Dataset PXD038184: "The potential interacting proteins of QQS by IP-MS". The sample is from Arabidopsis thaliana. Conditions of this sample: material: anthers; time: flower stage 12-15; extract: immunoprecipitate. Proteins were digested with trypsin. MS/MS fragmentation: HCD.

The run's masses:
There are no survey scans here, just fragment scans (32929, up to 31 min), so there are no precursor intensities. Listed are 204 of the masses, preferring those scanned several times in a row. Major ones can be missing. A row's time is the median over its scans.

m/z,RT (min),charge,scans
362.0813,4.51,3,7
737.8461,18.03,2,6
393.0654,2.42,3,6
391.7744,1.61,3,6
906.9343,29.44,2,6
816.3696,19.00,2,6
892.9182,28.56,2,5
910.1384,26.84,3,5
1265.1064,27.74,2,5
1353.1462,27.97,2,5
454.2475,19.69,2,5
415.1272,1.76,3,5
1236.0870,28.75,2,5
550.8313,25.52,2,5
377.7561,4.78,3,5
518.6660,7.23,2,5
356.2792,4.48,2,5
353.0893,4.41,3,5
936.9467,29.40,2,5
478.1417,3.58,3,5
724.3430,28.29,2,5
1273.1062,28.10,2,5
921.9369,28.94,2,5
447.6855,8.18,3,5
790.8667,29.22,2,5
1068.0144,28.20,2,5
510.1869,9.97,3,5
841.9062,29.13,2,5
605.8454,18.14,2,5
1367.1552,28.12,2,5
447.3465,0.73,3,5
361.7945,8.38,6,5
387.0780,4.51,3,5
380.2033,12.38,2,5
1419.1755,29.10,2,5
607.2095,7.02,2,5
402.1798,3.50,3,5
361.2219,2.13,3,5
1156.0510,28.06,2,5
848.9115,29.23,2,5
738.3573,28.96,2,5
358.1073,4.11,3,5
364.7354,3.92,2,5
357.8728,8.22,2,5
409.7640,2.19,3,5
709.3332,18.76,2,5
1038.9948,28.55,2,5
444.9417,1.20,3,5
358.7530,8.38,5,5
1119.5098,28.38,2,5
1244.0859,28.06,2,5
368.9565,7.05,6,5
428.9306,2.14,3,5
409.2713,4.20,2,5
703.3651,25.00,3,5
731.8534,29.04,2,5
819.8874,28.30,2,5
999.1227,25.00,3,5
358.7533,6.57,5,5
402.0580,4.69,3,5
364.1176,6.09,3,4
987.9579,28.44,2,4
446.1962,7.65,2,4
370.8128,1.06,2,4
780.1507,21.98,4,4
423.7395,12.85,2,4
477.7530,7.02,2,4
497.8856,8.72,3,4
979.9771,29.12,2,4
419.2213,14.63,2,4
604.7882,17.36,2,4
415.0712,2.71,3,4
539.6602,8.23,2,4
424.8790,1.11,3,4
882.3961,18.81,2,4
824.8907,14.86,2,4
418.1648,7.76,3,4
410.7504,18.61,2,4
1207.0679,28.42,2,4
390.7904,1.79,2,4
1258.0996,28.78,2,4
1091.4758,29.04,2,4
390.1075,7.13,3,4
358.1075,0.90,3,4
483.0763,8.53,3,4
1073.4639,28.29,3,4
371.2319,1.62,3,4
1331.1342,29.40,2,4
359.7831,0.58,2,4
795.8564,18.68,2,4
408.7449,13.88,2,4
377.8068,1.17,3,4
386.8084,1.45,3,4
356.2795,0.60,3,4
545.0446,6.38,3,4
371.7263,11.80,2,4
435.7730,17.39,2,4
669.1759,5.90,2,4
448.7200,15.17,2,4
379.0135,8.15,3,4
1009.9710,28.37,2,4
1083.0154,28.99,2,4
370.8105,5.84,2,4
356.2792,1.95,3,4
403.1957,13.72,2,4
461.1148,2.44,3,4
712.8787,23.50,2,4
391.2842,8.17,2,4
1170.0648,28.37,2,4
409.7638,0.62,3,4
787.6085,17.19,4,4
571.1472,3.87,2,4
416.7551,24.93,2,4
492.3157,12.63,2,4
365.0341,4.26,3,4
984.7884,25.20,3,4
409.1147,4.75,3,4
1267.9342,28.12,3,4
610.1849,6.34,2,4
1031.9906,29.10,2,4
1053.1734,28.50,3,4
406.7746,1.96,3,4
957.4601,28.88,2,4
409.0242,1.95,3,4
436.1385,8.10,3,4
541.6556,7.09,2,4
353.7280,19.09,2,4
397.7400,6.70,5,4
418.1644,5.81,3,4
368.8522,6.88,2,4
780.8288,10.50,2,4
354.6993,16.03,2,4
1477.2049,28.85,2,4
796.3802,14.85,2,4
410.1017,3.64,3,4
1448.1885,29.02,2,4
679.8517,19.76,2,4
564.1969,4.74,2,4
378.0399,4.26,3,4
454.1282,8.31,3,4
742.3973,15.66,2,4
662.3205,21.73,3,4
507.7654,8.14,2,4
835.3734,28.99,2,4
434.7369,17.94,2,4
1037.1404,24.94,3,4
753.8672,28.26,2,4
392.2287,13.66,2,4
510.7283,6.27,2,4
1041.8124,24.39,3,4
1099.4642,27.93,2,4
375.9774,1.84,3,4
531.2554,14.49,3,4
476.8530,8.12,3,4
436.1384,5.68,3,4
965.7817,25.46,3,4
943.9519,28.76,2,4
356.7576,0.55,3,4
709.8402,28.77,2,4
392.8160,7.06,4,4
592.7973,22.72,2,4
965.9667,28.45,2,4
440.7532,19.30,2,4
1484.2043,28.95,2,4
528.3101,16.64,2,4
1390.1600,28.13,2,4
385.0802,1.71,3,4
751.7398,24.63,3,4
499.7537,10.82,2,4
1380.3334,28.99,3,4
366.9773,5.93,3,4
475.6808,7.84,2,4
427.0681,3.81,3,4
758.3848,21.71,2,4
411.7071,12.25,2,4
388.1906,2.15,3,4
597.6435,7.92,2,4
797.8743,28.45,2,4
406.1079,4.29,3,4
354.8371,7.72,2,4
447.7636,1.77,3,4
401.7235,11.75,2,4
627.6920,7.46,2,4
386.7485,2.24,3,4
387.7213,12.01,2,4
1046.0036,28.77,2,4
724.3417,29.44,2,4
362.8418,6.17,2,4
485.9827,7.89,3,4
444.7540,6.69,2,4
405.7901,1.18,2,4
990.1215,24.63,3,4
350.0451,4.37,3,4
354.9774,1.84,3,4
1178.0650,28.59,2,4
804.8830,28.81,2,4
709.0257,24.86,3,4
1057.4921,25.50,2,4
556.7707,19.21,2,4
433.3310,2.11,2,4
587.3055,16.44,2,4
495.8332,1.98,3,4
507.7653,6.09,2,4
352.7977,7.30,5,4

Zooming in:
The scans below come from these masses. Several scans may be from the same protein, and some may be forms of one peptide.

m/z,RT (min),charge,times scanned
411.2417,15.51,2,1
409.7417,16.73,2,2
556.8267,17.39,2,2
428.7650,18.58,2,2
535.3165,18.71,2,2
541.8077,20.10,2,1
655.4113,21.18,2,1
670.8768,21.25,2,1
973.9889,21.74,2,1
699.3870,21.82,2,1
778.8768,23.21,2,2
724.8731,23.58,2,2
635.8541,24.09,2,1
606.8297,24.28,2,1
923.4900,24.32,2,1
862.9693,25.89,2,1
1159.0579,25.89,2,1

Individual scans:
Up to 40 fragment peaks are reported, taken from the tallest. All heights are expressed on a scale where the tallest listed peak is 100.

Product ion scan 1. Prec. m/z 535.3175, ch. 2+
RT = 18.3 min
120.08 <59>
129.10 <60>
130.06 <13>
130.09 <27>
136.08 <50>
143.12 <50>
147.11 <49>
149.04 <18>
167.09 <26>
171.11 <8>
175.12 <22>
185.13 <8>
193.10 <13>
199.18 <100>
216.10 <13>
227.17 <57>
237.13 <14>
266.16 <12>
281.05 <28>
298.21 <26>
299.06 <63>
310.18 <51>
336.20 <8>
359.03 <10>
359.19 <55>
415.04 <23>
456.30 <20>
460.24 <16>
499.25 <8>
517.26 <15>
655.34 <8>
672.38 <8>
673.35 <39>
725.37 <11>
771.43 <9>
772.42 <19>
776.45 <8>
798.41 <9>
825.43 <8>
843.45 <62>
Peak assignments: y1 = 147.11 | y3 = 359.19 | y4 = 460.24 | y5 = 517.26 | y7 = 673.35 | y8 = 772.42 | y9 = 843.45 | b2 = 227.17 | b3 = 298.21 | y1-H2O = 129.10 | y1-NH3 = 130.09 | y5-H2O = 499.25 | y7-H2O = 655.34 | a2 = 199.18 | internal-AV-CO = 143.12 | internal-AV = 171.11 | internal-IA = 185.13
Plausible peptides:
- LIAVGVGTPDK 99%
From: LRR-like protein (F6H11.60, O49534)

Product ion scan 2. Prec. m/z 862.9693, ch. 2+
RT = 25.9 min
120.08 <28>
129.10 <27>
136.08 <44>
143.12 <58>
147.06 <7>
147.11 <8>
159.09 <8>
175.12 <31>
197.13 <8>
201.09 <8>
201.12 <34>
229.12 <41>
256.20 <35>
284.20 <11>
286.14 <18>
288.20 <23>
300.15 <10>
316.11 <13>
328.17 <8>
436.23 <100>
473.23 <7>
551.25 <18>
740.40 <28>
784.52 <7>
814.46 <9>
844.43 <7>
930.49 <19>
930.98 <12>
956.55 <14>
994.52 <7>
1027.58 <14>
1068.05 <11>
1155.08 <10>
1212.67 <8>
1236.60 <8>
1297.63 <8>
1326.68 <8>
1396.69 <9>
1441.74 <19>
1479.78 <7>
Peak assignments: y1 = 175.12 | y2 = 288.20 | y9 = 956.55 | y10 = 1027.58 | y12 = 1212.67 | y14 = 1441.74 | b2 = 284.20 | a1 = 143.12 | a2 = 256.20
Plausible peptides:
- (cam)-ILDNGQAGDNVGLLLR 35%
From: Elongation factor Tu, mitochondrial (TUFA, Q9ZT91), if the peptide is right

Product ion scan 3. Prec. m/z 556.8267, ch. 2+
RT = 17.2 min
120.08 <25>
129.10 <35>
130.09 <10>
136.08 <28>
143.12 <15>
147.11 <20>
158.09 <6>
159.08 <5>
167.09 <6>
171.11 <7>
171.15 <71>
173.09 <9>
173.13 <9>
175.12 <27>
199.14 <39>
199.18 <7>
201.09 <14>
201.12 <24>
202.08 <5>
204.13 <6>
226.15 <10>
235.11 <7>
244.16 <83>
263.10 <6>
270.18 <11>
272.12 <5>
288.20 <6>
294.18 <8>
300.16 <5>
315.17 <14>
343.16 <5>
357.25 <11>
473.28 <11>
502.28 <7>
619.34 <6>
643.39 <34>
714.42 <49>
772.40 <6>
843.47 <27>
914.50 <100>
Peak assignments: y1 = 175.12 | y2 = 288.20 | y4 = 473.28 | y6 = 643.39 | y7 = 714.42 | y8 = 843.47 | y9 = 914.50 | b2 = 199.14 | b3 = 270.18 | y1-NH3 = 158.09 | a2 = 171.15 | internal-VA-CO = 143.12 | internal-VA = 171.11 | internal-AE-CO = 173.09 | internal-AE = 201.09 | internal-AEA = 272.12 | internal-VAE = 300.16
Plausible peptides:
- VVAEAGINAIR 99%
From: Bifunctional aspartate aminotransferase and glutamate/aspartate-prephenate aminotransferase (PAT, Q9SIE1)

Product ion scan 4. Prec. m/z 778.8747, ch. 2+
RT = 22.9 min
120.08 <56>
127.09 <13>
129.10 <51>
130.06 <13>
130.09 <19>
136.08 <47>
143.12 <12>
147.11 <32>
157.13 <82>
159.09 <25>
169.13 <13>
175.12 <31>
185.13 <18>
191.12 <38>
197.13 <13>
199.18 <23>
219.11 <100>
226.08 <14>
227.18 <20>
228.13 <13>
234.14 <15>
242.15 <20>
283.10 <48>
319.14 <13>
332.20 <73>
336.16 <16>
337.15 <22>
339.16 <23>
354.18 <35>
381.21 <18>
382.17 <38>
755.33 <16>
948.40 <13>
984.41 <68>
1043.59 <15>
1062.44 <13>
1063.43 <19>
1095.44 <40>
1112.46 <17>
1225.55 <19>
Peak assignments: y1 = 147.11 | y3 = 381.21 | y6 = 755.33 | y9 = 984.41 | y10 = 1112.46 | y11 = 1225.55 | b2 = 219.11 | b3 = 332.20 | y1-H2O = 129.10 | y1-NH3 = 130.09 | y10-NH3 = 1095.44 | a2 = 191.12 | internal-LL-CO = 199.18 | internal-LL = 227.18 | internal-LQ = 242.15 | Imm-F = 120.08
Plausible peptides:
- AFLLQGGDC(pam)AESFK 70%
From: Phospho-2-dehydro-3-deoxyheptonate aldolase (At1g22410, Q9SK84), if the peptide is right

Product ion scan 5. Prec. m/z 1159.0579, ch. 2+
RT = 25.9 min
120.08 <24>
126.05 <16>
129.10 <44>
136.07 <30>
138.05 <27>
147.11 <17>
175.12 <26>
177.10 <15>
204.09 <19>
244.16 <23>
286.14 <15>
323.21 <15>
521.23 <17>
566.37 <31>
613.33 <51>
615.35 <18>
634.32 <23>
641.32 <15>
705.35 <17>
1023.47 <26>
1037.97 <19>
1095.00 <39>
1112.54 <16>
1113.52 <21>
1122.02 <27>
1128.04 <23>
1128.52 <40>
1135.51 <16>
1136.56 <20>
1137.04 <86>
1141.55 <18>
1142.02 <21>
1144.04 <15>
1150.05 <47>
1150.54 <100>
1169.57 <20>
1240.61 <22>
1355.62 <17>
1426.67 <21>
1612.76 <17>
Peak assignments: y1 = 175.12 | y5 = 615.35 | y10 = 1112.54 | y11 = 1169.57 | y12 = 1240.61 | y13 = 1355.62 | y14 = 1426.67 | y15 = 1612.76 | b4 = 521.23 | b5 = 634.32 | b6 = 705.35 | a1 = 177.10 | precursor-H2O^2+ = 1150.05 | precursor-NH3^2+ = 1150.54 | Imm-F = 120.08
Plausible peptides:
- (cam)-FTSQLAWADAGPEAAEPEITR 65%
From: Eukaryotic translation initiation factor 3 subunit M (F14P3.15, Q8W4A0), if the peptide is right

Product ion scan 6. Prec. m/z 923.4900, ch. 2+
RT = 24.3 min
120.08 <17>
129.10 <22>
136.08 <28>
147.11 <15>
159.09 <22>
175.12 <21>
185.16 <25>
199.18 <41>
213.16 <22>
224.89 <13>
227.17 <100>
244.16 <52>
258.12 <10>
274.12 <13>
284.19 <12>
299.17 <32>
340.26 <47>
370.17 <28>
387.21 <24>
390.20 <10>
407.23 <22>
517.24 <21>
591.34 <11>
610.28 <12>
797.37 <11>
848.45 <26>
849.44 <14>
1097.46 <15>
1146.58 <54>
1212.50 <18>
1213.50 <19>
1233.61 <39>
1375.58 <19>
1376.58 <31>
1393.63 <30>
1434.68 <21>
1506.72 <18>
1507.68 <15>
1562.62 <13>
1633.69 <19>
Peak assignments: y1 = 147.11 | y2 = 244.16 | y3 = 407.23 | y8 = 848.45 | y11 = 1146.58 | y12 = 1233.61 | y13 = 1393.63 | y14 = 1506.72 | b2 = 227.17 | b3 = 340.26 | y1-H2O = 129.10 | y3-NH3 = 390.20 | a2 = 199.18 | internal-LC(cam) = 274.12 | internal-NPTG = 370.17 | internal-ILC(cam) = 387.21 | Imm-Y = 136.08
Plausible peptides:
- LLILC(cam)SPSNPTGSVYPK 99%
From: Bifunctional aspartate aminotransferase and glutamate/aspartate-prephenate aminotransferase (PAT, Q9SIE1)

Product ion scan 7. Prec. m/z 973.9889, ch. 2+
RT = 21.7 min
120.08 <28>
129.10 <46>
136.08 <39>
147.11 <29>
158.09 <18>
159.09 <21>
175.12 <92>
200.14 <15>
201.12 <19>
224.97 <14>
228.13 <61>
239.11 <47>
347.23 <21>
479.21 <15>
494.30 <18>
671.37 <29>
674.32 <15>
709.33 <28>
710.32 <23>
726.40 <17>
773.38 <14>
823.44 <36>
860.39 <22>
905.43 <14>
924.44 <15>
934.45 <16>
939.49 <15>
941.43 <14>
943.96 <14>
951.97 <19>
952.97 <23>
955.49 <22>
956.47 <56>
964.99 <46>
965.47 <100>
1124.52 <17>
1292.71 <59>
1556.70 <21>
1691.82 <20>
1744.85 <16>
Peak assignments: y1 = 175.12 | y6 = 823.44 | b2 = 239.11 | b9 = 1124.52 | y1-NH3 = 158.09 | y13-NH3 = 1691.82 | precursor-NH3^2+ = 965.47 | Imm-F = 120.08 | Imm-Y = 136.08
Plausible peptides:
- HTAFFSNYRPQFYLR 90%
From: Elongation factor Tu, mitochondrial (TUFA, Q9ZT91)

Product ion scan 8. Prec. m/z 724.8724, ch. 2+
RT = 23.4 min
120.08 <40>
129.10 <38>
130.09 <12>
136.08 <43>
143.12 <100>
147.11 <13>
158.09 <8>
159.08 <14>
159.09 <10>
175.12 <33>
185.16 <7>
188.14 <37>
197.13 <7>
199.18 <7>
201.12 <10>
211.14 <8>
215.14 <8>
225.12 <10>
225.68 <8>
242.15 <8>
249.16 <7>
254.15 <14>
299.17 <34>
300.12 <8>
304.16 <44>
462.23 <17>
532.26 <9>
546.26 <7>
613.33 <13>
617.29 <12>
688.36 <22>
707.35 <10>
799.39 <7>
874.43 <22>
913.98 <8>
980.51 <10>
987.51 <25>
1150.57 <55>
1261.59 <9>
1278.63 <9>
Peak assignments: nothing assigned
Plausible peptides: no confident match

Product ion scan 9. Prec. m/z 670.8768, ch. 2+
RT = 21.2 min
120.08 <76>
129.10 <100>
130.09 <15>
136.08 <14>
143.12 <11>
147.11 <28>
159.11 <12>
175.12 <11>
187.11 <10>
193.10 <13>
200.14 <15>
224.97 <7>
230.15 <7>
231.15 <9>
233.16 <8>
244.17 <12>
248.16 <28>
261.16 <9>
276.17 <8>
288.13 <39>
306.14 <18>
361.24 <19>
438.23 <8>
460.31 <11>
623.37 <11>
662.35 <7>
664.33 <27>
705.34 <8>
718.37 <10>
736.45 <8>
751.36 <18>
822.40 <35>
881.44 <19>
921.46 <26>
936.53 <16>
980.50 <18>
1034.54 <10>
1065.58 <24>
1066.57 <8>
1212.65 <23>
Peak assignments: y1 = 147.11 | y2 = 248.16 | y3 = 361.24 | y4 = 460.31 | y5 = 623.37 | y6 = 736.45 | y8 = 936.53 | y9 = 1065.58 | y10 = 1212.65 | b2 = 276.17 | b6 = 718.37 | b7 = 881.44 | b8 = 980.50 | y1-H2O = 129.10 | y1-NH3 = 130.09 | y2-H2O = 230.15 | precursor-NH3^2+ = 662.35 | Imm-F = 120.08 | Imm-Y = 136.08
Plausible peptides:
- KFEAEIYVLTK 99%
From: Elongation factor Tu, mitochondrial (TUFA, Q9ZT91)

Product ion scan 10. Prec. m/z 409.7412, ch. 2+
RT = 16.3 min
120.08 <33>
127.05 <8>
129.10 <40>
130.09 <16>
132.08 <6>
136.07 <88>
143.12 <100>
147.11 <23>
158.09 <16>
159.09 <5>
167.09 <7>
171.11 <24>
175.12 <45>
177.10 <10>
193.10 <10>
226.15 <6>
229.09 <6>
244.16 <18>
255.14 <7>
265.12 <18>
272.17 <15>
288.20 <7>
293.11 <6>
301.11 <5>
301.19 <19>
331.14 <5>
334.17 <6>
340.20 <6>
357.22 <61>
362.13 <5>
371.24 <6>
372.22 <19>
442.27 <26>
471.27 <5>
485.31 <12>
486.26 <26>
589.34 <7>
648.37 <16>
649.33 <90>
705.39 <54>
Peak assignments: y1 = 147.11 | y2 = 244.16 | y3 = 301.19 | y4 = 372.22 | y5 = 485.31 | y6 = 648.37 | y7 = 705.39 | b2 = 171.11 | b3 = 334.17 | y1-H2O = 129.10 | y1-NH3 = 130.09 | y2-H2O = 226.15 | a2 = 143.12 | Imm-Y = 136.07
Plausible peptides:
- LGYLAGPK 99%
From: Bifunctional aspartate aminotransferase and glutamate/aspartate-prephenate aminotransferase (PAT, Q9SIE1)

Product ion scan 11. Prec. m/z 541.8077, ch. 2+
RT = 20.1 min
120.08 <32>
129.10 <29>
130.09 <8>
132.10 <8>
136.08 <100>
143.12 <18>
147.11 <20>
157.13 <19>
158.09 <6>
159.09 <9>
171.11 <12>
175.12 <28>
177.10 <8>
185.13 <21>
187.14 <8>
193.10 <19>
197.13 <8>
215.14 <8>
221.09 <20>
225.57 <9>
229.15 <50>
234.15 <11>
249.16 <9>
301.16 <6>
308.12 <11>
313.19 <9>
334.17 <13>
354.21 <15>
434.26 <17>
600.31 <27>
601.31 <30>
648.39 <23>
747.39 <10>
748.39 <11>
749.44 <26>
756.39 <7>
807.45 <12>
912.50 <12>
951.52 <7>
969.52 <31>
Peak assignments: y1 = 147.11 | y2 = 234.15 | y4 = 434.26 | y6 = 648.39 | y7 = 749.44 | y8 = 912.50 | y9 = 969.52 | b2 = 171.11 | b3 = 334.17 | y1-H2O = 129.10 | y1-NH3 = 130.09 | y9-H2O = 951.52 | a2 = 143.12 | internal-TL-CO = 187.14 | internal-GY-CO = 193.10 | internal-TL-H2O = 197.13 | internal-TL = 215.14 | internal-GY = 221.09 | Imm-Y = 136.08
Plausible peptides:
- LGYTTLSLSK 99%
From: Dolichyl-diphosphooligosaccharide--protein glycosyltransferase 48 kDa subunit (OST48, Q944K2)

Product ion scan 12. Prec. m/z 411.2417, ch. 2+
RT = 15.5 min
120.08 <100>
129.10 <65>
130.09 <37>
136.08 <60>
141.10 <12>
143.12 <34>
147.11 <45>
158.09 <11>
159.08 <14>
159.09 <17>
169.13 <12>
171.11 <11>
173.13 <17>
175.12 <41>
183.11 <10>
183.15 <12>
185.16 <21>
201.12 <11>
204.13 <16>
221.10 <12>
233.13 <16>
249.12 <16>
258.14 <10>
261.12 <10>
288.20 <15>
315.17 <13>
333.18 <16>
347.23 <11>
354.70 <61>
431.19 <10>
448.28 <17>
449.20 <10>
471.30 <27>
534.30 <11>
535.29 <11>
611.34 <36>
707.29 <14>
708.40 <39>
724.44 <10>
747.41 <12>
Peak assignments: y1 = 147.11 | y3 = 347.23 | y4 = 448.28 | y5 = 611.34 | y6 = 708.40 | y6^2+ = 354.70 | y1-H2O = 129.10 | y1-NH3 = 130.09 | a2 = 183.15 | internal-PYTS = 449.20 | Imm-Y = 136.08
Plausible peptides:
- IPYTSIK 98%
From: Eukaryotic translation initiation factor 3 subunit M (F14P3.15, Q8W4A0)

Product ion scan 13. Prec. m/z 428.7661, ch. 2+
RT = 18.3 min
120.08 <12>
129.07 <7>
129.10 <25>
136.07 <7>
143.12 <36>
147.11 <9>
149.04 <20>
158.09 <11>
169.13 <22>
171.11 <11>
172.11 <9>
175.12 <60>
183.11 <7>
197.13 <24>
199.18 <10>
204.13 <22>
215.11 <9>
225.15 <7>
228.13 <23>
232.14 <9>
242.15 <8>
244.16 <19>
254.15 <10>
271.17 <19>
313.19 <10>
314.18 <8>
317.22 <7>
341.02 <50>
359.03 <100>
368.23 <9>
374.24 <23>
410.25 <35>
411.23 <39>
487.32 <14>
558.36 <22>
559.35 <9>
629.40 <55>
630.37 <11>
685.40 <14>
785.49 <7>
Peak assignments: y1 = 147.11 | y2 = 204.13 | y3 = 317.22 | y4 = 374.24 | y5 = 487.32 | y5^2+ = 244.16 | y6 = 558.36 | y7 = 629.40 | y9 = 785.49 | b2 = 129.07 | b3 = 228.13 | y1-H2O = 129.10 | internal-VAA = 242.15 | internal-AALG = 313.19
Plausible peptides:
- AGVAALGLGK 99%
From: Bifunctional aspartate aminotransferase and glutamate/aspartate-prephenate aminotransferase (PAT, Q9SIE1)

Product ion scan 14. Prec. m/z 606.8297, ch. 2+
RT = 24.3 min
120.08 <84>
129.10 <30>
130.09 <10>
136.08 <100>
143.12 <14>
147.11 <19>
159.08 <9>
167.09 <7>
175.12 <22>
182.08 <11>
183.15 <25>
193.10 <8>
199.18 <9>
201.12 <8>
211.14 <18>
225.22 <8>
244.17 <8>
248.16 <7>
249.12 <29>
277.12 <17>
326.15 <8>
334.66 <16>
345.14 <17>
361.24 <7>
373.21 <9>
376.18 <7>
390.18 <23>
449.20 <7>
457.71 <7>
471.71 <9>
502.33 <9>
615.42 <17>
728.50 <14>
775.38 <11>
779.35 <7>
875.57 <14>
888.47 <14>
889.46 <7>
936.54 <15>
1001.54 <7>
Compared with scan 9, this peptide measures about 128.09 Da lighter. The peaks in common include scan 9's y1, y2, y3 and y8.
Peak assignments: y1 = 147.11 | y2 = 248.16 | y3 = 361.24 | y8 = 936.54 | b2 = 277.12 | y1-H2O = 129.10 | y1-NH3 = 130.09 | a2 = 249.12 | Imm-F = 120.08 | Imm-Y = 136.08
Plausible peptides:
- FEAEIYVLTK 90%
From: Elongation factor Tu, mitochondrial (TUFA, Q9ZT91)

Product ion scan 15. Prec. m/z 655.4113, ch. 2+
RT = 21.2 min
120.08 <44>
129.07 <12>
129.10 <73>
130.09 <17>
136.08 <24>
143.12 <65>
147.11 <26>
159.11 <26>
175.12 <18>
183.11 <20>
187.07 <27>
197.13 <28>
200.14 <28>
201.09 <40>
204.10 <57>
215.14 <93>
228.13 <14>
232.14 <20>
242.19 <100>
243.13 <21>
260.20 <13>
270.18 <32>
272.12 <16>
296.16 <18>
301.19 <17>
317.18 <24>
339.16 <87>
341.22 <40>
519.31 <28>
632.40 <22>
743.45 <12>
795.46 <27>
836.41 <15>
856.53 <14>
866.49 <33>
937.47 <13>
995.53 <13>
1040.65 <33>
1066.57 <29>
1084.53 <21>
Peak assignments: y1 = 147.11 | y3 = 301.19 | y7 = 743.45 | y8 = 856.53 | y10 = 1040.65 | b2 = 270.18 | b3 = 341.22 | y1-H2O = 129.10 | y1-NH3 = 130.09 | a1 = 143.12 | a2 = 242.19
Plausible peptides:
- (cam)-LVALITNVKPGK 60%
From: Nucleic acid-binding, OB-fold-like protein (At2g40660, Q93VB0), if the peptide is right

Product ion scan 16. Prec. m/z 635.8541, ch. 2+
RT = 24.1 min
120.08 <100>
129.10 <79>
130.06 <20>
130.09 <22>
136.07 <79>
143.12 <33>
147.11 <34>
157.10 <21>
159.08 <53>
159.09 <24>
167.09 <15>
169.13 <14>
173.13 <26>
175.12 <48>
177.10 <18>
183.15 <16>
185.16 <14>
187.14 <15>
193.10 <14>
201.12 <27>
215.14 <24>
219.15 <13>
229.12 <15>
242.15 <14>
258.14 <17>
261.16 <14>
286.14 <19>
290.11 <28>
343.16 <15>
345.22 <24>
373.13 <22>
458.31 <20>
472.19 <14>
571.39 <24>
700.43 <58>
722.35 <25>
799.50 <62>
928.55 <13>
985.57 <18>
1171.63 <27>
Peak assignments: y1 = 175.12 | y3 = 345.22 | y4 = 458.31 | y5 = 571.39 | y6 = 700.43 | y7 = 799.50 | y8 = 985.57 | y10 = 1171.63 | b2 = 157.10 | b3 = 286.14 | b4 = 472.19 | a2 = 129.10 | a3 = 258.14 | internal-GEE(cam) = 373.13
Plausible peptides:
- VGEE(cam)VEILGLR 50%
- VGE(cam)EVEILGLR 20%
From: Elongation factor Tu, mitochondrial (TUFA, Q9ZT91), if the peptide is right

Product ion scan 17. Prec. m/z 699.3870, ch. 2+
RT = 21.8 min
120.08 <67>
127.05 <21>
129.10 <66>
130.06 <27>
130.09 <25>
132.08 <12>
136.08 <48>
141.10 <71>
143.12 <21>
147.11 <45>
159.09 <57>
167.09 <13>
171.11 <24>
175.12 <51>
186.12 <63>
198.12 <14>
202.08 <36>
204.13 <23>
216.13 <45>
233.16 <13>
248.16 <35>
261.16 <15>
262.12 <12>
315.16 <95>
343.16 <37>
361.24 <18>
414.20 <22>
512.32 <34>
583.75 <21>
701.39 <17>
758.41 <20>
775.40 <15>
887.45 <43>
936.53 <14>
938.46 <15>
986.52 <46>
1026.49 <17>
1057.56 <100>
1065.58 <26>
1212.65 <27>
Relative to scan 9, this peptide measures about 57.02 Da heavier. Shared peaks include that scan's y1, y2, y3, y9 and y10. Moved by the same mass: scan 9's b6 to 775.40, b7 to 938.46.
Peak assignments: y1 = 147.11 | y2 = 248.16 | y3 = 361.24 | y9 = 1065.58 | y10 = 1212.65 | b6 = 775.40 | b7 = 938.46 | y1-H2O = 129.10 | y1-NH3 = 130.09 | Imm-F = 120.08 | Imm-Y = 136.08
Plausible peptides:
- K(cam)FEAEIYVLTK 60%
- (cam)-KFEAEIYVLTK 30%
From: Elongation factor Tu, mitochondrial (TUFA, Q9ZT91)

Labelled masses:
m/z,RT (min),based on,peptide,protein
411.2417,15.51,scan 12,IPYTSIK,F14P3.15
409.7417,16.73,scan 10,LGYLAGPK,PAT
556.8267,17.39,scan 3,VVAEAGINAIR,PAT
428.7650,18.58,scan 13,AGVAALGLGK,PAT
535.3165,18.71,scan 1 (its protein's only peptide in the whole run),LIAVGVGTPDK,F6H11.60 (rests on one peptide)
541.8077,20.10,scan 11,LGYTTLSLSK,OST48
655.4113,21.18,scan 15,(cam)-LVALITNVKPGK (uncertain),"Nucleic acid-binding, OB-fold-like protein (Q93VB0), if the peptide is right"
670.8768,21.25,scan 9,KFEAEIYVLTK,TUFA
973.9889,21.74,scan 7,HTAFFSNYRPQFYLR,TUFA
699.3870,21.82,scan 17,K(cam)FEAEIYVLTK (site uncertain),TUFA
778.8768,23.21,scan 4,AFLLQGGDC(pam)AESFK (uncertain),"Phospho-2-dehydro-3-deoxyheptonate aldolase (Q9SK84), if the peptide is right"
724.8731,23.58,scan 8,unassigned,-
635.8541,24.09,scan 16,VGEE(cam)VEILGLR (uncertain),"TUFA, if the peptide is right"
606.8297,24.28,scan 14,FEAEIYVLTK,TUFA
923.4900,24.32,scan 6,LLILC(cam)SPSNPTGSVYPK,PAT
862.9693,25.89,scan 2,(cam)-ILDNGQAGDNVGLLLR (only a guess),"TUFA, if the peptide is right"
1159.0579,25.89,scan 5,(cam)-FTSQLAWADAGPEAAEPEITR (uncertain),"F14P3.15, if the peptide is right"

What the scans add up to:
- Scans 3, 6, 10 and 13: 4 peptides of Bifunctional aspartate aminotransferase and glutamate/aspartate-prephenate aminotransferase (PAT, Q9SIE1). These scans cover residues 116-126, 235-251, 315-322 and 346-355 of its 475 residues.
- Scans 7, 9, 14 and 17: 3 peptides of Elongation factor Tu, mitochondrial (TUFA, Q9ZT91). These scans cover residues 364-374 and 380-394 of its 454 residues. Scans 2 and 16 may belong here too.